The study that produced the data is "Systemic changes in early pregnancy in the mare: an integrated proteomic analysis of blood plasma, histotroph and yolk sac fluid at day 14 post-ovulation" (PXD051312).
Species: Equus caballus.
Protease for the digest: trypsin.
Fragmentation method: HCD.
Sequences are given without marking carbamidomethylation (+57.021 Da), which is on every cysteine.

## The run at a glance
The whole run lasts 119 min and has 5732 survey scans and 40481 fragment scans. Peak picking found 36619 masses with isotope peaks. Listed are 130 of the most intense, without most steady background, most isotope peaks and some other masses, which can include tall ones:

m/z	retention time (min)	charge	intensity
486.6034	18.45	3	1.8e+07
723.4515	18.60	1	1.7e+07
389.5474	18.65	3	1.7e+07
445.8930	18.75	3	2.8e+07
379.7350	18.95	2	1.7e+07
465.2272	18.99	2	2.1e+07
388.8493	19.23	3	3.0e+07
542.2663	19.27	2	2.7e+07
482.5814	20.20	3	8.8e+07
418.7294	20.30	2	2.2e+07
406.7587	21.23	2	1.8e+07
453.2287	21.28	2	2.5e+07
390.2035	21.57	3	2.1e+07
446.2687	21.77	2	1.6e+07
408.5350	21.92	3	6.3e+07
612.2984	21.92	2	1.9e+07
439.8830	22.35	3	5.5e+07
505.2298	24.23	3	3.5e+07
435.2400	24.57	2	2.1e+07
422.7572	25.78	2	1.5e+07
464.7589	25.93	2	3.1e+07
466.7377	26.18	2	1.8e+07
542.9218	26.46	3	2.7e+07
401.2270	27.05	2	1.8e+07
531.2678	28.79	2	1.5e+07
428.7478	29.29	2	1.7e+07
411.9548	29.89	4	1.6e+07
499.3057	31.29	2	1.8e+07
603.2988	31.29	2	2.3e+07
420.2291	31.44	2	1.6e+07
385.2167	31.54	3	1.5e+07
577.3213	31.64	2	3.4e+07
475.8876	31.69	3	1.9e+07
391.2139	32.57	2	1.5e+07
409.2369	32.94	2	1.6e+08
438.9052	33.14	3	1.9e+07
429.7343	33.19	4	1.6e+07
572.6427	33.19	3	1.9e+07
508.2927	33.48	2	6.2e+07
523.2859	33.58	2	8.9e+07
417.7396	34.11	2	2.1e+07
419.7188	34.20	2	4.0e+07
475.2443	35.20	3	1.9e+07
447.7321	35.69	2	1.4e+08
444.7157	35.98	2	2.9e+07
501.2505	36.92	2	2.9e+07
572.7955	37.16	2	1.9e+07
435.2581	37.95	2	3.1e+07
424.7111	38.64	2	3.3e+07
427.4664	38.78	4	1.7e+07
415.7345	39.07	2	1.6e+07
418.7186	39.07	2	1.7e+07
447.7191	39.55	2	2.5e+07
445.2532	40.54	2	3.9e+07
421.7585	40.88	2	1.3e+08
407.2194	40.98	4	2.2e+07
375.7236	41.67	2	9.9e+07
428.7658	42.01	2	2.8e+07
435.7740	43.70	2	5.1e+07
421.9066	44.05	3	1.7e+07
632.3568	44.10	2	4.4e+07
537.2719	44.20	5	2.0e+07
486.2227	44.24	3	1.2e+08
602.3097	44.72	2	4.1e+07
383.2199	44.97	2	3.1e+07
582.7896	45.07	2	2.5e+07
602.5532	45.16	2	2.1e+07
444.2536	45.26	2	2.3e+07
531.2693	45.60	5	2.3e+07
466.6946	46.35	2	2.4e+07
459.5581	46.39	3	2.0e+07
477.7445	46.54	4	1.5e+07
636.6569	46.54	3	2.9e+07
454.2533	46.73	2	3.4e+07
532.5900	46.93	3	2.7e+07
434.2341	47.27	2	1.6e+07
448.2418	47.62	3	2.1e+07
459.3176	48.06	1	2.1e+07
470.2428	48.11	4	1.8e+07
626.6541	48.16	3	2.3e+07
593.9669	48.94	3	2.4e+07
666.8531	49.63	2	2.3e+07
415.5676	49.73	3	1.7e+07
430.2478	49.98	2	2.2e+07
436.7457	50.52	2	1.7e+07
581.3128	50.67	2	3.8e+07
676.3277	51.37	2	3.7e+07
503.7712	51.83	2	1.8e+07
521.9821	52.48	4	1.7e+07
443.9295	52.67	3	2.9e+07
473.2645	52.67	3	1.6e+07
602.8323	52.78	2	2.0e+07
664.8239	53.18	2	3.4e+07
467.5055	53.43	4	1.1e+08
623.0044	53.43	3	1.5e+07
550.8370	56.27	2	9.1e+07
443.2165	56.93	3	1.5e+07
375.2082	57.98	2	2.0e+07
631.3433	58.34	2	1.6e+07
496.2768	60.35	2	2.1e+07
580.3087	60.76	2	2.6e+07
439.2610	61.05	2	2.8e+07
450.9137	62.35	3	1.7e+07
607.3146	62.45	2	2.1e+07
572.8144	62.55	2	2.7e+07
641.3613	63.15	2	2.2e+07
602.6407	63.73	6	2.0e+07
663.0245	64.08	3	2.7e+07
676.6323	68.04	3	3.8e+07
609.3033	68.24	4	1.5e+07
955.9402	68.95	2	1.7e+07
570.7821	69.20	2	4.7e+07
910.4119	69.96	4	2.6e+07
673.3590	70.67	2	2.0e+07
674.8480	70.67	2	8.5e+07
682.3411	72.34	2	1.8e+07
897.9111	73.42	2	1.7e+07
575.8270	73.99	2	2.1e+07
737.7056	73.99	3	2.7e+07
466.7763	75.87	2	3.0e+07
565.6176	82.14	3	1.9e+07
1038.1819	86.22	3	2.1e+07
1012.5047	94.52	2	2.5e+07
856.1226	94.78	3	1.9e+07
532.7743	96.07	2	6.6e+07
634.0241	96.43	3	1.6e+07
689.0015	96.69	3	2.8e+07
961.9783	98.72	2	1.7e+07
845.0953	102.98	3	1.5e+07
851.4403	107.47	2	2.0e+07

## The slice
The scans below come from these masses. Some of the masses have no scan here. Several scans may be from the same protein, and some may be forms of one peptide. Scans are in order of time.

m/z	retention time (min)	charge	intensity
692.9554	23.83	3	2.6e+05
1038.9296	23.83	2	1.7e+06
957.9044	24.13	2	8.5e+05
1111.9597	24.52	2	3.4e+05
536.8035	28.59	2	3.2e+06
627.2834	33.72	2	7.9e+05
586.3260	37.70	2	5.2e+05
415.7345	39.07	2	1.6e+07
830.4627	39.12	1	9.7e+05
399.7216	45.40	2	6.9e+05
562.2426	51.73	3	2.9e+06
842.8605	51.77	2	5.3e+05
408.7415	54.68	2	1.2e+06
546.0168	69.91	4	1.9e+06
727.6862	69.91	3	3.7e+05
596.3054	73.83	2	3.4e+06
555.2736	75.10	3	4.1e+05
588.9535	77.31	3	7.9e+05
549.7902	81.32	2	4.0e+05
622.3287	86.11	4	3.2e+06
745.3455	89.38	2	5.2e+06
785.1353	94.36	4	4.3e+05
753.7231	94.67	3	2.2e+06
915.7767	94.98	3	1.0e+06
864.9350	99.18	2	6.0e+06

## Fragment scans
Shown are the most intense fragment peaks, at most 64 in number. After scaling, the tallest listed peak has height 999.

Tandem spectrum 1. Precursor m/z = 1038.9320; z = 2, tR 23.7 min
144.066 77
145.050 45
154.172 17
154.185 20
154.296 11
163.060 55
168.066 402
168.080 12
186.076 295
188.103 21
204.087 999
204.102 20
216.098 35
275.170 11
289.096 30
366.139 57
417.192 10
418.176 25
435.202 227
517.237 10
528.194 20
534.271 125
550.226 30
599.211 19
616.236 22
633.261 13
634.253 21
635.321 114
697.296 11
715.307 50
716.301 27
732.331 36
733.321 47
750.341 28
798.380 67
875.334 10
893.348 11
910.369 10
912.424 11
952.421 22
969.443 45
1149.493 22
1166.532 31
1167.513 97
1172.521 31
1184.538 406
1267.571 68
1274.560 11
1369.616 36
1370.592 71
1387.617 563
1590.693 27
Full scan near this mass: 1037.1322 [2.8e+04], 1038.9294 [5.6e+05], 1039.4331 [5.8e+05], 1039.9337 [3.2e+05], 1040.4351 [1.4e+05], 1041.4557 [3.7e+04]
Candidates, best first:
1) NTGN(HexNAc2Hex3)YTVCQK, very likely
Explained peaks: 144.07 is ox HexNAc fragment, 168.07 is ox HexNAc-2H2O, 186.08 is ox HexNAc-H2O, 188.10 is a2, 204.09 is ox HexNAc, 216.10 is b2, 275.17 is y2, 289.10 is CQ internal, 366.14 is ox HexHexNAc, 417.19 is y3-18, 418.18 is y3-17, 435.20 is y3, 528.19 is ox Hex2HexNAc, 534.27 is y4, 550.23 is b5, 633.26 is b6-18, 634.25 is b6-17, 635.32 is y5, 732.33 is b7-18, 733.32 is b7-17, 750.34 is b7, 798.38 is y6, 893.35 is b8-17, 910.37 is b8, 912.42 is y7, 952.42 is y8-17, 969.44 is y8, 1184.54 is Y0, 1387.62 is Y1, 1590.69 is Y2

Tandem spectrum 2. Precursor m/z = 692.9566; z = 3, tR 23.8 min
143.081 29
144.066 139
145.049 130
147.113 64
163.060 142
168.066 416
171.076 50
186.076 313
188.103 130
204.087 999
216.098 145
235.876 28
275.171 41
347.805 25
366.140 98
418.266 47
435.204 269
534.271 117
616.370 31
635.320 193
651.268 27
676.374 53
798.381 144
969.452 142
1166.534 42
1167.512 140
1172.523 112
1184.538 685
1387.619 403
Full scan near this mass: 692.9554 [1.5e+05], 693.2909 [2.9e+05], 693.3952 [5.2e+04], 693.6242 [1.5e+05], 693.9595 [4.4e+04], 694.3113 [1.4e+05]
Candidates, best first:
1) NTGN(HexNAc2Hex3)YTVCQK, very likely
Explained peaks: 144.07 is ox HexNAc fragment, 147.11 is y1, 168.07 is ox HexNAc-2H2O, 186.08 is ox HexNAc-H2O, 188.10 is a2, 204.09 is ox HexNAc, 216.10 is b2, 275.17 is y2, 366.14 is ox HexHexNAc, 435.20 is y3, 534.27 is y4, 635.32 is y5, 651.27 is b6, 798.38 is y6, 969.45 is y8, 1184.54 is Y0, 1387.62 is Y1

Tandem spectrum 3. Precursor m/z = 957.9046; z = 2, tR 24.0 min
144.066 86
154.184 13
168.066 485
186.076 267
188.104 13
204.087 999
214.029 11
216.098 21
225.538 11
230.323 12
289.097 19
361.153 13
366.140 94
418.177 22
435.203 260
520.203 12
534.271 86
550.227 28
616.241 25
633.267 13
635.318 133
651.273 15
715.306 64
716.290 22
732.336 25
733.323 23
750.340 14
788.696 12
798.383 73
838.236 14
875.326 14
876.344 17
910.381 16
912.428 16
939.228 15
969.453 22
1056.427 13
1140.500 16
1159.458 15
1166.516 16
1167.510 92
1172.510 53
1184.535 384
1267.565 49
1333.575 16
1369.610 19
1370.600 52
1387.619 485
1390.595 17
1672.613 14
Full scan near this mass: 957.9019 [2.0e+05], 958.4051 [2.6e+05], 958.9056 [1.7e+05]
Candidates, best first:
1) NTGN(HexNAc2Hex2)YTVCQK, very likely
Explained peaks: 144.07 is ox HexNAc fragment, 168.07 is ox HexNAc-2H2O, 186.08 is ox HexNAc-H2O, 188.10 is a2, 204.09 is ox HexNAc, 216.10 is b2, 289.10 is CQ internal, 361.15 is TVC internal, 366.14 is ox HexHexNAc, 418.18 is y3-17, 435.20 is y3, 534.27 is y4, 550.23 is b5, 633.27 is b6-18, 635.32 is y5, 651.27 is b6, 732.34 is b7-18, 733.32 is b7-17, 750.34 is b7, 798.38 is y6, 910.38 is b8, 912.43 is y7, 969.45 is y8, 1184.54 is Y0, 1387.62 is Y1

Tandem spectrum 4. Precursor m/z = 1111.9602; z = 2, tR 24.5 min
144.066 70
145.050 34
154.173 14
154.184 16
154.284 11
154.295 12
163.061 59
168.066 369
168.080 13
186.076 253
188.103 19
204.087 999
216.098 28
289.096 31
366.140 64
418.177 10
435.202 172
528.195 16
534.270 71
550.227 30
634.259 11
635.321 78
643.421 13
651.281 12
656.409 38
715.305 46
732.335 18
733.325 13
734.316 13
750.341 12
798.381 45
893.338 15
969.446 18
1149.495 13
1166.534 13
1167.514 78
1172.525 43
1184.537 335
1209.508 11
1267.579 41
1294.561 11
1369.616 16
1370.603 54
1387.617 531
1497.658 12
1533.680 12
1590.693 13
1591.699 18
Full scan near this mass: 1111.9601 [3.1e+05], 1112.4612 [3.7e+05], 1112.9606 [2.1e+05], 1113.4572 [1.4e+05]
Candidates, best first:
1) NTGN(HexNAc2Hex3Fuc1)YTVCQK, very likely
Explained peaks: 144.07 is ox HexNAc fragment, 168.07 is ox HexNAc-2H2O, 186.08 is ox HexNAc-H2O, 188.10 is a2, 204.09 is ox HexNAc, 216.10 is b2, 289.10 is CQ internal, 366.14 is ox HexHexNAc, 418.18 is y3-17, 435.20 is y3, 528.20 is ox Hex2HexNAc, 534.27 is y4, 550.23 is b5, 635.32 is y5, 732.34 is b7-18, 750.34 is b7, 798.38 is y6, 893.34 is b8-17, 969.45 is y8, 1184.54 is Y0, 1387.62 is Y1, 1533.68 is Y1+Fuc, 1590.69 is Y2, 1591.70 is Y2 isotope

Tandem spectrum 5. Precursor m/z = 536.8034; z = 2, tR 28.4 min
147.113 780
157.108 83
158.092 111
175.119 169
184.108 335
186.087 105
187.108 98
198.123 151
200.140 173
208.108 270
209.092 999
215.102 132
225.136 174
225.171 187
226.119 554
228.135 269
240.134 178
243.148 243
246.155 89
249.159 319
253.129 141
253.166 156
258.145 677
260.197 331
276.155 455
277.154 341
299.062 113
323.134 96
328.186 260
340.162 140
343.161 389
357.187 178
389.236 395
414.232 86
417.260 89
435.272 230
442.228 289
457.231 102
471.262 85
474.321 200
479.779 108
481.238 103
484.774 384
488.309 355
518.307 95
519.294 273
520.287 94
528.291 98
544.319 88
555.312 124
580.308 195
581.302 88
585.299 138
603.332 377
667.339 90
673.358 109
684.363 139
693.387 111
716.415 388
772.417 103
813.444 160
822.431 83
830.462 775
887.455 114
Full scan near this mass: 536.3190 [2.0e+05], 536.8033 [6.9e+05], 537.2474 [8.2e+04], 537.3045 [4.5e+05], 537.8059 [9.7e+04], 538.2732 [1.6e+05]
Candidates, best first:
1) NKNIDVLEK, near certain
Explained peaks: 147.11 is y1, 187.11 is DV-28 internal, 200.14 is NI-28 internal, 215.10 is DV internal, 225.14 is b2-18, 226.12 is b2-17, 228.14 is NI internal, 243.15 is b2, 258.15 is y2-18, 276.16 is y2, 328.19 is IDV internal, 340.16 is b3-17, 343.16 is NID internal, 357.19 is b3, 389.24 is y3, 442.23 is NIDV internal, 457.23 is DVLE internal, 471.26 is y8-17^2, 479.78 is y8^2, 488.31 is y4, 528.29 is parent-17^2, 585.30 is b5, 603.33 is y5, 667.34 is b6-17, 684.36 is b6, 716.42 is y6, 813.44 is y7-17, 830.46 is y7

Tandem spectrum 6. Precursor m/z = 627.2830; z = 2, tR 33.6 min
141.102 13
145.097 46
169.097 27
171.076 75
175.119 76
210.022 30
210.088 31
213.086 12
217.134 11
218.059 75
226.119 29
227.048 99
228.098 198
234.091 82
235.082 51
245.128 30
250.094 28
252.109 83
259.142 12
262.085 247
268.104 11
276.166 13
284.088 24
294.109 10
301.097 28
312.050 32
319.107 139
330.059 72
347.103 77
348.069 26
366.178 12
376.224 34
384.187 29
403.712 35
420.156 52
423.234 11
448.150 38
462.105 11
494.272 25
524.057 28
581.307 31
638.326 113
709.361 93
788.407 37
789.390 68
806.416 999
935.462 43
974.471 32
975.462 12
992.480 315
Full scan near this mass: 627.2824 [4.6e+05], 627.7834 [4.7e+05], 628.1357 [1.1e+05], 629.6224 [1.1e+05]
Candidates, best first:
1) TCGEPAGSAFTR, near certain
Explained peaks: 141.10 is PA-28 internal, 169.10 is PA internal, 175.12 is y1, 218.06 is CG internal, 226.12 is PAG internal, 234.09 is a2, 259.14 is y2-17, 262.09 is b2, 276.17 is y2, 301.10 is b3-18, 319.11 is b3, 347.10 is CGE internal, 384.19 is PAGSA internal, 403.71 is y8^2, 420.16 is a4, 423.23 is y3, 448.15 is b4, 494.27 is y4, 581.31 is y5, 638.33 is y6, 709.36 is y7, 788.41 is y8-18, 789.39 is y8-17, 806.42 is y8, 935.46 is y9, 974.47 is y10-18, 975.46 is y10-17, 992.48 is y10

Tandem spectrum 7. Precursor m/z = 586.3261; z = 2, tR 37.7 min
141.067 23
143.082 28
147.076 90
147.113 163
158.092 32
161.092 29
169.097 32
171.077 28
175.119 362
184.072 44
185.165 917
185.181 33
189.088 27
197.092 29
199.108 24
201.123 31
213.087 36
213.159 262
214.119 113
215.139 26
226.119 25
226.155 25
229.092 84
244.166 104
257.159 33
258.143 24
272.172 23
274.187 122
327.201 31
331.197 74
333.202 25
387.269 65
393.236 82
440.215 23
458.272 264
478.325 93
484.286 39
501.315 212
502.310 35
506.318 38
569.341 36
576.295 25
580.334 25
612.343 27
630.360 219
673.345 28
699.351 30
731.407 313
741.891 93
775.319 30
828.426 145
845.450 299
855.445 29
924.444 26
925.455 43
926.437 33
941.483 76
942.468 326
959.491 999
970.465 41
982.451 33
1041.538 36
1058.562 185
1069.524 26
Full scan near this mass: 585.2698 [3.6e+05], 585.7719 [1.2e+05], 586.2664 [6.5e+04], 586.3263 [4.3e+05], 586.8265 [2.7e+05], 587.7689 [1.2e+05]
Candidates, best first:
1) IVNNTENLVR, near certain
Explained peaks: 158.09 is y1-17, 175.12 is y1, 185.17 is a2, 213.16 is b2, 214.12 is VN internal, 229.09 is NN internal, 257.16 is y2-17, 274.19 is y2, 327.20 is b3, 387.27 is y3, 484.29 is y4-17, 501.32 is y4, 612.34 is y5-18, 630.36 is y5, 731.41 is y6, 828.43 is y7-17, 845.45 is y7, 941.48 is y8-18, 942.47 is y8-17, 959.49 is y8, 1041.54 is y9-17, 1058.56 is y9

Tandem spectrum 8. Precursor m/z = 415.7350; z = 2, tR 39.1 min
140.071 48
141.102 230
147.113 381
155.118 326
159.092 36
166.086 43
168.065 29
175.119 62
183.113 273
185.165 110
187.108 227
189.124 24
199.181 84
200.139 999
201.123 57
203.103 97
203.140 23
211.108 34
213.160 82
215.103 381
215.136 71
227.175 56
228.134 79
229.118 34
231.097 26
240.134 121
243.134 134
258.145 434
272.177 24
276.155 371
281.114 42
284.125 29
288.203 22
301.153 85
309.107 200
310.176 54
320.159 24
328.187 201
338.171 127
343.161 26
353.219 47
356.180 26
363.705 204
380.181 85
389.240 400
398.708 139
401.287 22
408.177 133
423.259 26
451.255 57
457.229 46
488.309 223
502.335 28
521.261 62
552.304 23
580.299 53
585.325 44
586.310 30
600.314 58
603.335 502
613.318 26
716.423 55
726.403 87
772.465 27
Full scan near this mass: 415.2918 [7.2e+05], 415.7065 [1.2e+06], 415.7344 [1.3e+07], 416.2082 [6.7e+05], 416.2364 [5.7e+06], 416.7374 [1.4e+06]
Relative to scan 5, the neutral mass is about 242.14 Da lighter. Recurring here: that scan's y1, y2, y3, y4, y5 and y6. Shifted by that mass: that scan's b5 to 343.16 (b3 here).
Candidates, best first:
1) NIDVLEK, near certain
Explained peaks: 147.11 is y1, 185.17 is VL-28 internal, 187.11 is DV-28 internal, 200.14 is a2, 201.12 is ID-28 internal, 211.11 is b2-17, 213.16 is VL internal, 215.10 is DV internal, 228.13 is b2, 229.12 is ID internal, 243.13 is LE internal, 258.15 is y2-18, 276.16 is y2, 328.19 is IDV internal, 343.16 is b3, 389.24 is y3, 457.23 is DVLE internal, 488.31 is y4, 585.33 is y5-18, 586.31 is y5-17, 603.34 is y5, 716.42 is y6

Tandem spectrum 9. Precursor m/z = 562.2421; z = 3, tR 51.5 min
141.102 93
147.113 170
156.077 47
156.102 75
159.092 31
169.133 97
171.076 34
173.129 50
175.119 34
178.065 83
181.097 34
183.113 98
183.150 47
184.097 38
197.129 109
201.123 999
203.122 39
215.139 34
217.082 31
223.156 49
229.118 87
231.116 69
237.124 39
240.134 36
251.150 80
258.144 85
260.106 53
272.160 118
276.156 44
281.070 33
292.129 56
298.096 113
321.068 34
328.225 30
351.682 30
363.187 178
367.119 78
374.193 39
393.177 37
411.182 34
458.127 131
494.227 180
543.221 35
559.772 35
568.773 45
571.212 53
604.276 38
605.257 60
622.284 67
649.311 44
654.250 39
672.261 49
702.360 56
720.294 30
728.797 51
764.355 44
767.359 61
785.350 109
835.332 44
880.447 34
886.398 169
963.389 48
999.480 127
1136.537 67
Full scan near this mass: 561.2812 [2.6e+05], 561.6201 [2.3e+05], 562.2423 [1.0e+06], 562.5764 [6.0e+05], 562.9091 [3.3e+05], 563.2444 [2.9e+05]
Candidates, best first:
1) DLCCHLTYQMSEK, near certain
Explained peaks: 147.11 is y1, 197.13 is LT-18 internal, 201.12 is a2, 215.14 is LT internal, 217.08 is SE internal, 223.16 is HL-28 internal, 229.12 is b2, 251.15 is HL internal, 258.14 is y2-18, 260.11 is QM internal, 276.16 is y2, 292.13 is YQ internal, 298.10 is CH internal, 321.07 is CC internal, 363.19 is y3, 393.18 is y6^2, 411.18 is CHL internal, 458.13 is CCH internal, 494.23 is y4, 559.77 is y9-18^2, 568.77 is y9^2, 571.21 is LCCH internal, 604.28 is y5-18, 605.26 is y5-17, 622.28 is y5, 720.29 is y11-17^2, 728.80 is y11^2, 785.35 is y6, 886.40 is y7, 999.48 is y8, 1136.54 is y9

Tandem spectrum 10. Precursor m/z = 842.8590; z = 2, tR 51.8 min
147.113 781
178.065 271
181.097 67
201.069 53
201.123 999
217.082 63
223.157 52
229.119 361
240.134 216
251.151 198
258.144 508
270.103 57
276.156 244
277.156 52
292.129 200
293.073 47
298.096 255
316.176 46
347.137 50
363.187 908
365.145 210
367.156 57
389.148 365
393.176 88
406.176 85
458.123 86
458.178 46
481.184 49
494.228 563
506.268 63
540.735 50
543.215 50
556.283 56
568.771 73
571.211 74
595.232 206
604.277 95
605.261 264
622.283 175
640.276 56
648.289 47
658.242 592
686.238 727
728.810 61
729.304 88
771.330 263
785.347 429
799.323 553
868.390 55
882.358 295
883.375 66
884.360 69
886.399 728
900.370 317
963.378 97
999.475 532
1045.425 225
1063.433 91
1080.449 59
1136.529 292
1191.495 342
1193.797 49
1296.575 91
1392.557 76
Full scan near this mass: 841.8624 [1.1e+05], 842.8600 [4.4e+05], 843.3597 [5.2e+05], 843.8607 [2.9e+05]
The same neutral mass as scan 9, at another charge and at about the same time. The peaks in common include that scan's y5, y6, y6^2, y7, y8, y9, y9^2 and y11^2.
Candidates, best first:
1) DLCCHLTYQMSEK, near certain
Explained peaks: 147.11 is y1, 201.12 is a2, 217.08 is SE internal, 223.16 is HL-28 internal, 229.12 is b2, 251.15 is HL internal, 258.14 is y2-18, 270.10 is CH-28 internal, 276.16 is y2, 292.13 is YQ internal, 298.10 is CH internal, 347.14 is QMS internal, 363.19 is y3, 389.15 is b3, 393.18 is y6^2, 494.23 is y4, 568.77 is y9^2, 571.21 is LCCH internal, 604.28 is y5-18, 605.26 is y5-17, 622.28 is y5, 640.28 is y10-17^2, 658.24 is a5, 686.24 is b5, 728.81 is y11^2, 771.33 is a6, 785.35 is y6, 799.32 is b6, 868.39 is y7-18, 882.36 is b7-18, 886.40 is y7, 900.37 is b7, 999.48 is y8, 1045.43 is b8-18, 1063.43 is b8, 1136.53 is y9, 1191.50 is b9, 1296.58 is y10, 1392.56 is b11-17

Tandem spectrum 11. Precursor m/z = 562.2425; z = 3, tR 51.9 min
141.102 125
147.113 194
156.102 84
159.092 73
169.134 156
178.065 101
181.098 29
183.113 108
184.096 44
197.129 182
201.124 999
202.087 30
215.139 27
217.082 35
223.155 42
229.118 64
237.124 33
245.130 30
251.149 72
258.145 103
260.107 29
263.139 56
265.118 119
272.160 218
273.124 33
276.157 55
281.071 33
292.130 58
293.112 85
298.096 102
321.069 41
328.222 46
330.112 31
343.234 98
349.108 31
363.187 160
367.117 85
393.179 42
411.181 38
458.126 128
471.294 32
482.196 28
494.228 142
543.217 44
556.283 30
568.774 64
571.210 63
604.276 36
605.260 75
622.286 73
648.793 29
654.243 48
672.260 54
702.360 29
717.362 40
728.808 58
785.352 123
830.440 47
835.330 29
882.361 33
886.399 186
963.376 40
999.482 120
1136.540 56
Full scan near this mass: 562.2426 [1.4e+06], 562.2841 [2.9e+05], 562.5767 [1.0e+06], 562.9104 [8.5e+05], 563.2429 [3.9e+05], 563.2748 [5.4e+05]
The same precursor as scan 9 and at about the same time. Recurring here: scan 9's y5, y6, y6^2, y7, y8, y9, y9^2 and y11^2.
Candidates, best first:
1) DLCCHLTYQMSEK, near certain
Explained peaks: 147.11 is y1, 197.13 is LT-18 internal, 201.12 is a2, 215.14 is LT internal, 217.08 is SE internal, 223.16 is HL-28 internal, 229.12 is b2, 237.12 is TY-28 internal, 251.15 is HL internal, 258.15 is y2-18, 260.11 is QM internal, 265.12 is TY internal, 276.16 is y2, 292.13 is YQ internal, 298.10 is CH internal, 321.07 is CC internal, 363.19 is y3, 393.18 is y6^2, 411.18 is CHL internal, 458.13 is CCH internal, 494.23 is y4, 568.77 is y9^2, 571.21 is LCCH internal, 604.28 is y5-18, 605.26 is y5-17, 622.29 is y5, 648.79 is y10^2, 728.81 is y11^2, 785.35 is y6, 882.36 is b7-18, 886.40 is y7, 999.48 is y8, 1136.54 is y9

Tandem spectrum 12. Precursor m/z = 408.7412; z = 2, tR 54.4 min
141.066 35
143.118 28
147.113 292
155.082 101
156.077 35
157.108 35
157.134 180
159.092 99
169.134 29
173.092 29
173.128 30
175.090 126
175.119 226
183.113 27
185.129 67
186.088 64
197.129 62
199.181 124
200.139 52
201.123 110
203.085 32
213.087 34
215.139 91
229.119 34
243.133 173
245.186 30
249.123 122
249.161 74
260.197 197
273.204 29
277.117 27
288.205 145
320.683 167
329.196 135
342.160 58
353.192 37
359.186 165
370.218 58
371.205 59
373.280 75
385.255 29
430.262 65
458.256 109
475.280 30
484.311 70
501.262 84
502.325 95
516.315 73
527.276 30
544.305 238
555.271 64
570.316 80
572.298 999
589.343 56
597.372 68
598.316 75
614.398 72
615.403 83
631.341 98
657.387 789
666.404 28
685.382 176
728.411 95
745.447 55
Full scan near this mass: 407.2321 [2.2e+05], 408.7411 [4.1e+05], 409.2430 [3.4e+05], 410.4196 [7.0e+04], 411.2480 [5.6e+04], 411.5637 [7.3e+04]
Candidates, best first:
1) AMRVNLL, near certain
Explained peaks: 175.09 is a2, 203.09 is b2, 245.19 is y2, 342.16 is b3-17, 359.19 is b3, 370.22 is RVN internal, 430.26 is a4, 458.26 is b4, 501.26 is MRVN internal, 544.31 is a5, 555.27 is b5-17, 572.30 is b5, 597.37 is y5-17, 614.40 is y5, 657.39 is a6, 685.38 is b6, 728.41 is y6-17

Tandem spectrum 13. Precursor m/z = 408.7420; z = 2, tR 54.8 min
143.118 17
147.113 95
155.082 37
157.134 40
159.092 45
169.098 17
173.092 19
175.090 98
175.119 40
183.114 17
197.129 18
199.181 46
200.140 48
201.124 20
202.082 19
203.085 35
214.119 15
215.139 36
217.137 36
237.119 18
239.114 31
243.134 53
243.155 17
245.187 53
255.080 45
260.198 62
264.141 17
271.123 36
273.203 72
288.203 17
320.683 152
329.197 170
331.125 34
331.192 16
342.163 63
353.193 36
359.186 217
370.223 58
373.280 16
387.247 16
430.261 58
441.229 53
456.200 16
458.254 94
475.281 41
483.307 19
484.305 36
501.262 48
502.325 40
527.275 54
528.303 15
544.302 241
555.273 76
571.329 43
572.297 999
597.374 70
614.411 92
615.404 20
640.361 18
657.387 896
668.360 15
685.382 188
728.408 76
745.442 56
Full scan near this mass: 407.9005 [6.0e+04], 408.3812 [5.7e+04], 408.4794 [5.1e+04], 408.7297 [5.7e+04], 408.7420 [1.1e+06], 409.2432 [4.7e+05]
Same precursor as scan 12 and at about the same time. Shared peaks include that scan's b2, b3, b4, b5, b6 and y2.
Candidates, best first:
1) AMRVNLL, near certain
Explained peaks: 175.09 is a2, 203.09 is b2, 214.12 is VN internal, 245.19 is y2, 331.19 is a3, 342.16 is b3-17, 359.19 is b3, 370.22 is RVN internal, 430.26 is a4, 441.23 is b4-17, 458.25 is b4, 483.31 is RVNL internal, 501.26 is MRVN internal, 544.30 is a5, 555.27 is b5-17, 572.30 is b5, 597.37 is y5-17, 657.39 is a6, 668.36 is b6-17, 685.38 is b6, 728.41 is y6-17, 745.44 is y6

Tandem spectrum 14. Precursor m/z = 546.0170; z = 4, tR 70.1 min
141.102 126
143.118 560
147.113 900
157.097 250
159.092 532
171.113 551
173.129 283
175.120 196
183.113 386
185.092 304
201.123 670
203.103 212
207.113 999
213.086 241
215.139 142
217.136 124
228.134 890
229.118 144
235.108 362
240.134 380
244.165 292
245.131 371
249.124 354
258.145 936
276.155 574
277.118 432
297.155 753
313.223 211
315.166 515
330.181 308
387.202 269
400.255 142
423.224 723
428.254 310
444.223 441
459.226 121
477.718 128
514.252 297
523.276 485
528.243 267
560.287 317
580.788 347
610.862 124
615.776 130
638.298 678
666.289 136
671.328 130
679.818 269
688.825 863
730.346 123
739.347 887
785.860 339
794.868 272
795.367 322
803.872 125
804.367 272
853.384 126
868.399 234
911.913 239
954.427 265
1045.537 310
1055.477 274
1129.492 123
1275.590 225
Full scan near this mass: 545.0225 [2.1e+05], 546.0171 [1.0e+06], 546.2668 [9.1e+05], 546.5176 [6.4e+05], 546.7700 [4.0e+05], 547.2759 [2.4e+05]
Candidates, best first:
1) IGGLSFETTDDSLREHFEK, near certain
Explained peaks: 143.12 is a2, 147.11 is y1, 171.11 is b2, 173.13 is LS-28 internal, 183.11 is LS-18 internal, 185.09 is TT-18 internal, 201.12 is LS internal, 203.10 is TT internal, 207.11 is SF-28 internal, 228.13 is b3, 235.11 is SF internal, 249.12 is FE-28 internal, 258.15 is y2-18, 276.16 is y2, 277.12 is FE internal, 315.17 is GGLS internal, 400.26 is a5, 423.22 is y3, 428.25 is b5, 523.28 is y8^2, 560.29 is y4, 580.79 is y9^2, 638.30 is y10^2, 679.82 is y11-18^2, 688.83 is y11^2, 730.35 is y12-18^2, 739.35 is y12^2, 794.87 is y13-18^2, 795.37 is y13-17^2, 803.87 is y13^2, 868.40 is y14-18^2, 911.91 is y15-18^2, 1045.54 is y8, 1275.59 is y10

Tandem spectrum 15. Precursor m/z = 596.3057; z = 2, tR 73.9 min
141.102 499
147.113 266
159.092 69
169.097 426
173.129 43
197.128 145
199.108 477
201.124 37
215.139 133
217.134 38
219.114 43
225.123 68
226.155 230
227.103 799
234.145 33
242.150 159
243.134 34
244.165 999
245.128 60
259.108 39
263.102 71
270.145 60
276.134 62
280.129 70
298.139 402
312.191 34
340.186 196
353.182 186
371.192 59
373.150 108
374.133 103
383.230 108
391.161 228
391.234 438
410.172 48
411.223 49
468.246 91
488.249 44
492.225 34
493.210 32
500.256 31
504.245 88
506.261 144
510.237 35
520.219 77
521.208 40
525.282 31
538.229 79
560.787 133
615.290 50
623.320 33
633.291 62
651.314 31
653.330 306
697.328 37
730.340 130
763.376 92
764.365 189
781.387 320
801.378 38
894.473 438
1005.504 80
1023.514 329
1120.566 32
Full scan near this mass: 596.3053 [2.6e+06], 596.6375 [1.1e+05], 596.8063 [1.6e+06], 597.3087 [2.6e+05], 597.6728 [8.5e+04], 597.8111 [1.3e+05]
Candidates, best first:
1) APEIQFDFPK, near certain
Explained peaks: 141.10 is a2, 147.11 is y1, 169.10 is b2, 199.11 is PE-28 internal, 215.14 is EI-28 internal, 217.13 is FP-28 internal, 225.12 is EI-18 internal, 226.16 is y2-18, 227.10 is PE internal, 242.15 is IQ internal, 243.13 is EI internal, 244.17 is y2, 245.13 is FP internal, 263.10 is FD internal, 270.15 is a3, 276.13 is QF internal, 280.13 is b3-18, 298.14 is b3, 340.19 is PEI internal, 353.18 is EIQ-18 internal, 371.19 is EIQ internal, 383.23 is a4, 391.16 is QFD internal, 391.23 is y3, 410.17 is FDF internal, 411.22 is b4, 468.25 is PEIQ internal, 488.25 is y4-18, 504.25 is IQFD internal, 506.26 is y4, 538.23 is QFDF internal, 560.79 is y9^2, 653.33 is y5, 730.34 is PEIQFD internal, 763.38 is y6-18, 764.37 is y6-17, 781.39 is y6, 801.38 is b7, 894.47 is y7, 1005.50 is y8-18, 1023.51 is y8, 1120.57 is y9

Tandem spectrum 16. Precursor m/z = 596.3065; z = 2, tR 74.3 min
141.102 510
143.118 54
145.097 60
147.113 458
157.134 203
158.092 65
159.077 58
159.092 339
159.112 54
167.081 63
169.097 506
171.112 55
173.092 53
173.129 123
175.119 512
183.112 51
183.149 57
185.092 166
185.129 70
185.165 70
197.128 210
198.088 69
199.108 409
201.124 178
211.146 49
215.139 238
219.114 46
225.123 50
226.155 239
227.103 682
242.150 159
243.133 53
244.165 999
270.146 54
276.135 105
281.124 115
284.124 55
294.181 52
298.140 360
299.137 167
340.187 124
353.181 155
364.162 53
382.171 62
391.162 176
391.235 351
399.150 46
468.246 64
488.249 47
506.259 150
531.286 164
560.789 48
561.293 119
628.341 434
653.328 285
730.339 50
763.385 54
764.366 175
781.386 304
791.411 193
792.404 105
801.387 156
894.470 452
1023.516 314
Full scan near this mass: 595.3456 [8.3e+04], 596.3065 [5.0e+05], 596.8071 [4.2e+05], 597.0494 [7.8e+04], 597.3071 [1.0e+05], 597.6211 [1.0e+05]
Same precursor as scan 15 and at about the same time. Recurring here: that scan's y2, y3, y4, y5, y6, y7, y8 and y9^2.
Candidates, best first:
1) APEIQFDFPK, near certain
Explained peaks: 141.10 is a2, 147.11 is y1, 169.10 is b2, 199.11 is PE-28 internal, 215.14 is EI-28 internal, 225.12 is EI-18 internal, 226.16 is y2-18, 227.10 is PE internal, 242.15 is IQ internal, 243.13 is EI internal, 244.17 is y2, 270.15 is a3, 276.14 is QF internal, 298.14 is b3, 340.19 is PEI internal, 391.16 is QFD internal, 391.24 is y3, 468.25 is PEIQ internal, 488.25 is y4-18, 506.26 is y4, 560.79 is y9^2, 653.33 is y5, 730.34 is PEIQFD internal, 763.39 is y6-18, 764.37 is y6-17, 781.39 is y6, 801.39 is b7, 894.47 is y7, 1023.52 is y8

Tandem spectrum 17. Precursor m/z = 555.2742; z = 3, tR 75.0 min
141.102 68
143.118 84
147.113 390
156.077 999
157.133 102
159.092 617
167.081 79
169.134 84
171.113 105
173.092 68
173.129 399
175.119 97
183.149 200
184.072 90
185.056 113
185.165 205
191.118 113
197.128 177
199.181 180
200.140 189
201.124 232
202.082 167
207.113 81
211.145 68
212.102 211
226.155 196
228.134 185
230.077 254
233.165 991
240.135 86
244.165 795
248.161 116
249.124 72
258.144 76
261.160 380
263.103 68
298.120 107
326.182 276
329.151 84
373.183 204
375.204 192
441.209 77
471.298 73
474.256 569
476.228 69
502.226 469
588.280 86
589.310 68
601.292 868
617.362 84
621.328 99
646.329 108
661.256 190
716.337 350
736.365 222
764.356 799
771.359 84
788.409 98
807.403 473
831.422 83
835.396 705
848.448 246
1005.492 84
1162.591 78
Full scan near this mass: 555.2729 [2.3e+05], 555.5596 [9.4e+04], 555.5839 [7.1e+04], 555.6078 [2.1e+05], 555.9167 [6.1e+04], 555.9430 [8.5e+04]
Candidates, best first:
1) RTDEVYALGAFDGLH, near certain
Explained peaks: 156.08 is y1, 212.10 is y4-18^2, 326.18 is y3, 373.18 is b3, 441.21 is y4, 502.23 is b4, 588.28 is y5, 601.29 is b5, 716.34 is y7, 736.37 is a6, 764.36 is b6, 807.40 is a7, 835.40 is b7, 1005.49 is b9, 1162.59 is y11

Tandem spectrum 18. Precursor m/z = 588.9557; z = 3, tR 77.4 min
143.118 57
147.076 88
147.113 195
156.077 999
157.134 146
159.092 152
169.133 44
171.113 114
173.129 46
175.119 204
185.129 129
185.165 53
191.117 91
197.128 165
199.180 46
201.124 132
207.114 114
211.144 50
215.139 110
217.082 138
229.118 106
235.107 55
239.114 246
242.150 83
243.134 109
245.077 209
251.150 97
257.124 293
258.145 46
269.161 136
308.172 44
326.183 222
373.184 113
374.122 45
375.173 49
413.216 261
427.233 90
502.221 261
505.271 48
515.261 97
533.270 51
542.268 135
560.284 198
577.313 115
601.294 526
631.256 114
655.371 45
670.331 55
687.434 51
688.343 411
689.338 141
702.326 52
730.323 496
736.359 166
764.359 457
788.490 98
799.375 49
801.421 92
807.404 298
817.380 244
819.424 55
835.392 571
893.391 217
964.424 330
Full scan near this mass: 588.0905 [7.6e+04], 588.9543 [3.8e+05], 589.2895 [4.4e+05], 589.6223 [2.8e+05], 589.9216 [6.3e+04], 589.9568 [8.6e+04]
Compared with scan 17, this peptide measures about 101.04 Da heavier. Recurring here: scan 17's b3, b4, b5, b6 and b7. Moved by the same mass: scan 17's y1 to 257.12 (y2 here), y3 to 427.23 (y4 here), y5 to 689.34 (y6 here), y7 to 817.38 (y8 here).
Candidates, best first:
1) RTDEVYALGAFDGLHT, near certain
Explained peaks: 239.11 is y2-18, 242.15 is ALG internal, 257.12 is y2, 308.17 is GLH internal, 373.18 is b3, 427.23 is y4, 502.22 is b4, 601.29 is b5, 689.34 is y6, 736.36 is a6, 764.36 is b6, 799.38 is y8-18, 807.40 is a7, 817.38 is y8, 835.39 is b7

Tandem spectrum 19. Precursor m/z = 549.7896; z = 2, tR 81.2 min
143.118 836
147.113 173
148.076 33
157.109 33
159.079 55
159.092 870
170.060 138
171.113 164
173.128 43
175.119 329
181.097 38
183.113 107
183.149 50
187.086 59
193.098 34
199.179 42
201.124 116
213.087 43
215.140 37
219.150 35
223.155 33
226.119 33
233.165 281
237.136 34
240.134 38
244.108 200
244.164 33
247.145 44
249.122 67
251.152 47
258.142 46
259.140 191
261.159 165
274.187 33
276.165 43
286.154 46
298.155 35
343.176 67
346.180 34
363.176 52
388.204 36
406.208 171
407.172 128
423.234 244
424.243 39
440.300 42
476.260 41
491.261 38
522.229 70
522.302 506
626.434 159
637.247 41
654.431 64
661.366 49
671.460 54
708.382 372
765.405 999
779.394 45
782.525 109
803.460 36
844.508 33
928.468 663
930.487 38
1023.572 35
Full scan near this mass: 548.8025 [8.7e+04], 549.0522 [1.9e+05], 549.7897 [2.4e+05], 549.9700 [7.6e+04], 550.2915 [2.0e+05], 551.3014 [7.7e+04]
Candidates, best first:
1) GIYGWVFTR, near certain
Explained peaks: 143.12 is a2, 157.11 is y1-18, 159.09 is immonium W, 171.11 is b2, 175.12 is y1, 219.15 is VF-28 internal, 244.11 is GW internal, 247.15 is VF internal, 249.12 is FT internal, 259.14 is y2-17, 276.17 is y2, 286.15 is WV internal, 343.18 is GWV internal, 346.18 is y5-17^2, 406.21 is y3-17, 407.17 is YGW internal, 423.23 is y3, 522.30 is y4, 708.38 is y5, 765.41 is y6, 928.47 is y7

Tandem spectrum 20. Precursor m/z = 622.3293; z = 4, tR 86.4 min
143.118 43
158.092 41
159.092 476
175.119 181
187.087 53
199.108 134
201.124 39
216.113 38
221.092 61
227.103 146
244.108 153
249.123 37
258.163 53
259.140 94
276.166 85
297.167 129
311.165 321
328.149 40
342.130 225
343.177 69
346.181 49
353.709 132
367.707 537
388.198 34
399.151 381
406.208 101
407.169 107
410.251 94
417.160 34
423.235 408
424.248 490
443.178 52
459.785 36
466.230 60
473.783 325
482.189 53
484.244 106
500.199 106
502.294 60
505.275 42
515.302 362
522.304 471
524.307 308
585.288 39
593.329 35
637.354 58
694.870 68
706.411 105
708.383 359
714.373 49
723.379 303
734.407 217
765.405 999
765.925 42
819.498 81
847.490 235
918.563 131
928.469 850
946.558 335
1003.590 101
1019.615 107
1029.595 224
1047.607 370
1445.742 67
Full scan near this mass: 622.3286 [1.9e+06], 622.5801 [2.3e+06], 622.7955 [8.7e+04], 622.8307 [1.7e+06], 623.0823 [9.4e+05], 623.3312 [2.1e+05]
Compared with scan 19, the neutral mass is about 1387.72 Da heavier. Shared peaks include scan 19's y1, y2, y3, y4, y5, y6 and y7.
Candidates, best first:
1) ARQGAHIIVTPEDGIYGWVFTR, near certain
Explained peaks: 158.09 is y1-17, 159.09 is immonium W, 175.12 is y1, 199.11 is TP internal, 201.12 is VT internal, 216.11 is GW-28 internal, 221.09 is YG internal, 227.10 is PE internal, 244.11 is GW internal, 249.12 is FT internal, 259.14 is y2-17, 276.17 is y2, 311.17 is b6^2, 328.15 is TPE internal, 342.13 is PED internal, 343.18 is GWV internal, 346.18 is y5-17^2, 367.71 is b7^2, 399.15 is PEDG internal, 406.21 is y3-17, 407.17 is YGW internal, 423.24 is y3, 424.25 is b8^2, 443.18 is TPED internal, 473.78 is b9^2, 505.28 is y4-17, 515.30 is b10-18^2, 522.30 is y4, 524.31 is b10^2, 637.35 is b12^2, 694.87 is b13^2, 706.41 is a7, 708.38 is y5, 714.37 is b14-18^2, 723.38 is b14^2, 734.41 is b7, 765.41 is y6, 819.50 is a8, 847.49 is b8, 918.56 is a9, 928.47 is y7, 946.56 is b9, 1019.62 is a10, 1029.60 is b10-18, 1047.61 is b10, 1445.74 is b14

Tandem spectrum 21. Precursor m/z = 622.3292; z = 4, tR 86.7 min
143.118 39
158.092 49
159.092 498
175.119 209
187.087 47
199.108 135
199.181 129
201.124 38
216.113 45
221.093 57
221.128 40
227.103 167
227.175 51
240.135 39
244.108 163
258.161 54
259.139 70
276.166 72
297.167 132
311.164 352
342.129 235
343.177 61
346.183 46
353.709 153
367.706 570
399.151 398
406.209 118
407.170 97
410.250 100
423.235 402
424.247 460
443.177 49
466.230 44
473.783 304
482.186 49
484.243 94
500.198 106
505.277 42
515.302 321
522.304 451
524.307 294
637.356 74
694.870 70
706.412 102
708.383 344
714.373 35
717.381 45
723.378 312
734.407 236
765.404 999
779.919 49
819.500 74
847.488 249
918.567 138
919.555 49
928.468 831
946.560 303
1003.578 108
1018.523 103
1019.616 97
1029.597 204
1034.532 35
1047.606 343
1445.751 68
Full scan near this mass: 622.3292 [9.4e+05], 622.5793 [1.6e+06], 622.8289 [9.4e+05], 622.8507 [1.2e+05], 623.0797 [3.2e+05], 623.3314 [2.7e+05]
The same precursor as scan 20 and at about the same time. Shared peaks include that scan's b14^2, y1, y2, y3, y4, y5, y6 and y7.
Candidates, best first:
1) ARQGAHIIVTPEDGIYGWVFTR, near certain
Explained peaks: 158.09 is y1-17, 159.09 is immonium W, 175.12 is y1, 199.11 is TP internal, 199.18 is II-28 internal, 201.12 is VT internal, 216.11 is GW-28 internal, 221.09 is YG internal, 227.10 is PE internal, 227.18 is II internal, 244.11 is GW internal, 259.14 is y2-17, 276.17 is y2, 311.16 is b6^2, 342.13 is PED internal, 343.18 is GWV internal, 346.18 is y5-17^2, 367.71 is b7^2, 399.15 is PEDG internal, 406.21 is y3-17, 407.17 is YGW internal, 423.24 is y3, 424.25 is b8^2, 443.18 is TPED internal, 473.78 is b9^2, 505.28 is y4-17, 515.30 is b10-18^2, 522.30 is y4, 524.31 is b10^2, 637.36 is b12^2, 694.87 is b13^2, 706.41 is a7, 708.38 is y5, 714.37 is b14-18^2, 717.38 is b7-17, 723.38 is b14^2, 734.41 is b7, 765.40 is y6, 779.92 is b15^2, 819.50 is a8, 847.49 is b8, 918.57 is a9, 928.47 is y7, 946.56 is b9, 1019.62 is a10, 1029.60 is b10-18, 1047.61 is b10, 1445.75 is b14

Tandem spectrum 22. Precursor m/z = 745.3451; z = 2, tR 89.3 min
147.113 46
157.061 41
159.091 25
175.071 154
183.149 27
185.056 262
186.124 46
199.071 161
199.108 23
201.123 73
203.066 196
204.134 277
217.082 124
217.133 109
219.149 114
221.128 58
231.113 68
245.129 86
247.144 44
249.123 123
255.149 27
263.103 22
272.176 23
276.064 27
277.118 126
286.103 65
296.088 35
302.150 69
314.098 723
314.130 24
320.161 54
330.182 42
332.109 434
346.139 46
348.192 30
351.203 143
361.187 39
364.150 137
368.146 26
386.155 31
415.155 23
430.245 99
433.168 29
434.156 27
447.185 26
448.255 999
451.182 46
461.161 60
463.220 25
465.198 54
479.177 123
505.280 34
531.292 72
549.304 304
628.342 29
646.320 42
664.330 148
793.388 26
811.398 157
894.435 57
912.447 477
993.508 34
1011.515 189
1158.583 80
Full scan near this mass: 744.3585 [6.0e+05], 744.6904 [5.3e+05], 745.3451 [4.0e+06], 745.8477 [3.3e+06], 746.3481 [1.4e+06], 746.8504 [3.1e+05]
Candidates, best first:
1) DSEFVTFDTPFGK, near certain
Explained peaks: 147.11 is y1, 175.07 is a2, 185.06 is b2-18, 186.12 is y2-18, 199.07 is SE-18 internal, 199.11 is TP internal, 201.12 is VT internal, 203.07 is b2, 204.13 is y2, 217.08 is SE internal, 217.13 is PF-28 internal, 219.15 is FV-28 internal, 221.13 is TF-28 internal, 231.11 is TF-18 internal, 245.13 is PF internal, 247.14 is FV internal, 249.12 is TF internal, 263.10 is FD internal, 277.12 is EF internal, 302.15 is PFG internal, 314.10 is b3-18, 330.18 is FVT-18 internal, 332.11 is b3, 346.14 is SEF-18 internal, 348.19 is FVT internal, 351.20 is y3, 364.15 is SEF internal, 430.25 is y4-18, 448.26 is y4, 451.18 is a4, 463.22 is SEFV internal, 465.20 is TFDT internal, 479.18 is b4, 531.29 is y5-18, 549.30 is y5, 646.32 is y6-18, 664.33 is y6, 793.39 is y7-18, 811.40 is y7, 894.44 is y8-18, 912.45 is y8, 993.51 is y9-18, 1011.52 is y9, 1158.58 is y10

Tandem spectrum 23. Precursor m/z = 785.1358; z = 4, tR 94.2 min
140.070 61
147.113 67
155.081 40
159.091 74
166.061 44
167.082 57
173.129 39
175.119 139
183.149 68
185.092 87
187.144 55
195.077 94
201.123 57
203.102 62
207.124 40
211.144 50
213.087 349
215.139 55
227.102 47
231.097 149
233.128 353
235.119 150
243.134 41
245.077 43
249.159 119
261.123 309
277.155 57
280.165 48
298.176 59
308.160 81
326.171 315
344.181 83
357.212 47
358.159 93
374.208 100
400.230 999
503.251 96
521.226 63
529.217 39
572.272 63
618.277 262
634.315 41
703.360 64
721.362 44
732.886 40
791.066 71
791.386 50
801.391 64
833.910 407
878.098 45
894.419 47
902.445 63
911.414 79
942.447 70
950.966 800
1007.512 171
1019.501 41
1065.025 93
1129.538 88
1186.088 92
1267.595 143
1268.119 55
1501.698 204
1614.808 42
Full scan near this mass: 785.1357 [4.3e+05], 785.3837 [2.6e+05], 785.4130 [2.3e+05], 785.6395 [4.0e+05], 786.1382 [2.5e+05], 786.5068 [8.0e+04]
Candidates, best first:
1) ETIYPYLEDIPHPEVNWIPCRDPQR, near certain
Explained peaks: 159.09 is immonium W, 175.12 is y1, 183.15 is IP-28 internal, 187.14 is TI-28 internal, 203.10 is a2, 207.12 is PH-28 internal, 211.14 is IP internal, 213.09 is b2-18, 215.14 is TI internal, 227.10 is PE internal, 231.10 is b2, 233.13 is YP-28 internal, 235.12 is PH internal, 243.13 is LE internal, 245.08 is ED internal, 249.16 is IY-28 internal, 261.12 is YP internal, 277.16 is IY internal, 326.17 is b3-18, 344.18 is b3, 358.16 is LED internal, 374.21 is IYP internal, 400.23 is y3, 503.25 is PYLE internal, 521.23 is YLED internal, 529.22 is PCRD internal, 618.28 is PYLED internal, 634.32 is y15^3, 791.07 is y19^3, 833.91 is y13^2, 902.45 is y14^2, 911.41 is y7-17, 942.45 is y15-17^2, 950.97 is y15^2, 1007.51 is y16^2, 1065.03 is y17^2, 1129.54 is y18^2, 1186.09 is y19^2, 1267.60 is y20^2

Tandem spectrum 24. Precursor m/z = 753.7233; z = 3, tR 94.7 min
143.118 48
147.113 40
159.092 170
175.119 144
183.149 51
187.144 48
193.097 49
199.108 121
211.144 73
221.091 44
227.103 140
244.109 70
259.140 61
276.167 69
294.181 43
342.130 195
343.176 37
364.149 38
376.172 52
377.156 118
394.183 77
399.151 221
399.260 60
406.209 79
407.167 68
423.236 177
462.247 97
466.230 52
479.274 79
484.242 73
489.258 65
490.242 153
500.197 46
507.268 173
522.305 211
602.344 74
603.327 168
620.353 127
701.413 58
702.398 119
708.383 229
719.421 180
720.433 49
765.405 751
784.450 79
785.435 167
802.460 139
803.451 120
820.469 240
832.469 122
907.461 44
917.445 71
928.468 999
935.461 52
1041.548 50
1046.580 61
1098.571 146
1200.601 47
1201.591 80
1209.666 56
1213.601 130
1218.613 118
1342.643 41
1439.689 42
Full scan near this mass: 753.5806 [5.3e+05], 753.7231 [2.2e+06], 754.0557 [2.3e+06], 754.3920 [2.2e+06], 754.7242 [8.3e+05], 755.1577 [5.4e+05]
Relative to scan 21, the neutral mass is about 227.14 Da lighter. Recurring here: that scan's y1, y2, y3, y4, y5, y6 and y7. Moved by the same mass: that scan's b7 to 507.27 (b5 here), b8 to 620.35 (b6 here), b9 to 719.42 (b7 here), b10 to 820.47 (b8 here), b14 to 1218.61 (b12 here).
Candidates, best first:
1) QGAHIIVTPEDGIYGWVFTR, near certain
Explained peaks: 159.09 is immonium W, 175.12 is y1, 193.10 is YG-28 internal, 199.11 is TP internal, 221.09 is YG internal, 227.10 is PE internal, 244.11 is GW internal, 259.14 is y2-17, 276.17 is y2, 342.13 is PED internal, 343.18 is GWV internal, 376.17 is b4-18, 377.16 is b4-17, 394.18 is b4, 399.15 is PEDG internal, 406.21 is y3-17, 423.24 is y3, 479.27 is a5, 489.26 is b5-18, 490.24 is b5-17, 507.27 is b5, 522.31 is y4, 602.34 is b6-18, 603.33 is b6-17, 620.35 is b6, 701.41 is b7-18, 702.40 is b7-17, 708.38 is y5, 719.42 is b7, 765.41 is y6, 802.46 is b8-18, 820.47 is b8, 928.47 is y7, 1041.55 is y8, 1098.57 is y9, 1200.60 is b12-18, 1201.59 is b12-17, 1213.60 is y10, 1218.61 is b12, 1342.64 is y11, 1439.69 is y12

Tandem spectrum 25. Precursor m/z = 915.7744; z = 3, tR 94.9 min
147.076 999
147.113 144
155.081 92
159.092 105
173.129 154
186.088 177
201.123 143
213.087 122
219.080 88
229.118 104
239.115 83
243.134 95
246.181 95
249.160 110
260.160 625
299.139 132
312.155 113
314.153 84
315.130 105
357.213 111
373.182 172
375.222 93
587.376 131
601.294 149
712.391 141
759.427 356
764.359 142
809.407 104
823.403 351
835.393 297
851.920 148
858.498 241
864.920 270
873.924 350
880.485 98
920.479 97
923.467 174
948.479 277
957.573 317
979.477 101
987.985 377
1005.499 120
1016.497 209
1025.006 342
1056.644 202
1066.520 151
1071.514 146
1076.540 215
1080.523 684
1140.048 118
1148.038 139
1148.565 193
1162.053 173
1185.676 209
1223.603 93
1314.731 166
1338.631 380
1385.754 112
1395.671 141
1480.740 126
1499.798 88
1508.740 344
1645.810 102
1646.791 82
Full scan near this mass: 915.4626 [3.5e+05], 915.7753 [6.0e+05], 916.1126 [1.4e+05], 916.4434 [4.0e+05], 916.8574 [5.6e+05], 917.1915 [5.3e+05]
Relative to scan 18, this peptide measures about 980.46 Da heavier. The peaks in common include that scan's b3, b5, b6 and b7.
Candidates, best first:
1) RTDEVYALGAFDGLHTVEGQYYLQ, near certain
Explained peaks: 147.08 is y1, 173.13 is TV-28 internal, 186.09 is GQ internal, 201.12 is TV internal, 229.12 is EV internal, 239.12 is HT internal, 243.13 is y2-17, 260.16 is y2, 315.13 is EGQ internal, 373.18 is b3, 601.29 is b5, 764.36 is b6, 823.40 is b15^2, 835.39 is b7, 864.92 is b16-18^2, 873.92 is b16^2, 920.48 is a8, 923.47 is b17^2, 948.48 is b8, 979.48 is b18-17^2, 987.99 is b18^2, 1005.50 is b9, 1016.50 is b19^2, 1071.51 is b20-18^2, 1076.54 is b10, 1080.52 is b20^2, 1162.05 is b21^2, 1223.60 is b11, 1338.63 is b12, 1395.67 is b13, 1480.74 is a14, 1508.74 is b14, 1645.81 is b15

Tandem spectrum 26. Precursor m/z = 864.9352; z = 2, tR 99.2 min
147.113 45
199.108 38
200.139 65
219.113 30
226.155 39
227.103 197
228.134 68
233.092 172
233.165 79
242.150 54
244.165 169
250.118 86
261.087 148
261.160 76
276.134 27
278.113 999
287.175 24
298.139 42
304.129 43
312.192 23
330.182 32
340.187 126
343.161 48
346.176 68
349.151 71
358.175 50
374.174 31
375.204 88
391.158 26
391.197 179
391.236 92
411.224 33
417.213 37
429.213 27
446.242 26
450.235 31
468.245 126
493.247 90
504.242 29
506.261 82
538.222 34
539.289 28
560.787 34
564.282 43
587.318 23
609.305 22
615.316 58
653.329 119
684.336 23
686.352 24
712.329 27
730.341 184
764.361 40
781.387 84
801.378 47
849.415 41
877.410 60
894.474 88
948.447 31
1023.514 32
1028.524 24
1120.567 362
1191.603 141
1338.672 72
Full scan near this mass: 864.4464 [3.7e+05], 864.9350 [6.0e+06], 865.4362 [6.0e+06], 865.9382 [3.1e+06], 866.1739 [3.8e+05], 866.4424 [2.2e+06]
Relative to scan 16, the neutral mass is about 537.26 Da heavier. Shared peaks include that scan's y2, y3, y4, y5, y6, y7, y8 and y9^2.
Candidates, best first:
1) YNLFAPEIQFDFPK, near certain
Explained peaks: 147.11 is y1, 199.11 is PE-28 internal, 200.14 is NL-28 internal, 219.11 is FA internal, 226.16 is y2-18, 227.10 is PE internal, 228.13 is NL internal, 233.17 is LF-28 internal, 242.15 is IQ internal, 244.17 is y2, 250.12 is a2, 261.09 is b2-17, 261.16 is LF internal, 276.13 is QF internal, 278.11 is b2, 298.14 is APE internal, 340.19 is PEI internal, 374.17 is b3-17, 375.20 is NLF internal, 391.16 is QFD internal, 391.20 is b3, 391.24 is y3, 411.22 is APEI internal, 446.24 is NLFA internal, 468.25 is PEIQ internal, 504.24 is IQFD internal, 506.26 is y4, 560.79 is y9^2, 609.31 is b5, 615.32 is PEIQF internal, 653.33 is y5, 730.34 is PEIQFD internal, 764.36 is y6-17, 781.39 is y6, 894.47 is y7, 1023.51 is y8, 1120.57 is y9, 1191.60 is y10, 1338.67 is y11

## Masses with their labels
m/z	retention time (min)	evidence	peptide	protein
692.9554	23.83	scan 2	NTGN(HexNAc2Hex3)YTVCQK	CN hydrolase domain-containing protein (A0A9L0RVT4)
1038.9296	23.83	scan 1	NTGN(HexNAc2Hex3)YTVCQK	CN hydrolase domain-containing protein (A0A9L0RVT4)
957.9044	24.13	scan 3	NTGN(HexNAc2Hex2)YTVCQK	CN hydrolase domain-containing protein (A0A9L0RVT4)
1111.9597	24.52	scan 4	NTGN(HexNAc2Hex3Fuc1)YTVCQK	CN hydrolase domain-containing protein (A0A9L0RVT4)
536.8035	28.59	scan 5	NKNIDVLEK	CN hydrolase domain-containing protein (A0A9L0RVT4)
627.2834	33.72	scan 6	TCGEPAGSAFTR	CN hydrolase domain-containing protein (A0A9L0RVT4)
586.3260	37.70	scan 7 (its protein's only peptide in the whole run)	IVNNTENLVR	PSAT1 (rests on one peptide)
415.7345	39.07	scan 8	NIDVLEK	CN hydrolase domain-containing protein (A0A9L0RVT4)
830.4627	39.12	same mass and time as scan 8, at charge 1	NIDVLEK	CN hydrolase domain-containing protein (A0A9L0RVT4)
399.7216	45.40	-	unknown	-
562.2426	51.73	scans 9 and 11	DLCCHLTYQMSEK	CN hydrolase domain-containing protein (A0A9L0RVT4)
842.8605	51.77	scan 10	DLCCHLTYQMSEK	CN hydrolase domain-containing protein (A0A9L0RVT4)
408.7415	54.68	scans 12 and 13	AMRVNLL	CN hydrolase domain-containing protein (A0A9L0RVT4)
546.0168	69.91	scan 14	IGGLSFETTDDSLREHFEK	HNRNPA3
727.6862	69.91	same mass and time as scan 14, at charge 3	IGGLSFETTDDSLREHFEK	HNRNPA3
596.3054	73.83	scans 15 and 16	APEIQFDFPK	CN hydrolase domain-containing protein (A0A9L0RVT4)
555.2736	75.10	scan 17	RTDEVYALGAFDGLH	CN hydrolase domain-containing protein (A0A9L0RVT4)
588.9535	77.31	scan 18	RTDEVYALGAFDGLHT	CN hydrolase domain-containing protein (A0A9L0RVT4)
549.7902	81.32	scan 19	GIYGWVFTR	CN hydrolase domain-containing protein (A0A9L0RVT4)
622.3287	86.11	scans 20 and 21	ARQGAHIIVTPEDGIYGWVFTR	CN hydrolase domain-containing protein (A0A9L0RVT4)
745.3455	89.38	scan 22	DSEFVTFDTPFGK	CN hydrolase domain-containing protein (A0A9L0RVT4)
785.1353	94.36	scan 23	ETIYPYLEDIPHPEVNWIPCRDPQR	CN hydrolase domain-containing protein (A0A9L0RVT4)
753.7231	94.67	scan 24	QGAHIIVTPEDGIYGWVFTR	CN hydrolase domain-containing protein (A0A9L0RVT4)
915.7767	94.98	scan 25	RTDEVYALGAFDGLHTVEGQYYLQ	CN hydrolase domain-containing protein (A0A9L0RVT4)
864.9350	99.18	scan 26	YNLFAPEIQFDFPK	CN hydrolase domain-containing protein (A0A9L0RVT4)

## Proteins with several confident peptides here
- Scans 1, 2, 3, 4, 5, 6, 8, 9, 10, 11, 12, 13, 15, 16, 17, 18, 19, 20, 21, 22, 23, 24, 25 and 26: 16 peptides of CN hydrolase domain-containing protein (A0A9L0RVT4). These scans cover residues 55-63, 69-115, 180-206, 258-264, 355-401 and 415-426 of its 499 residues.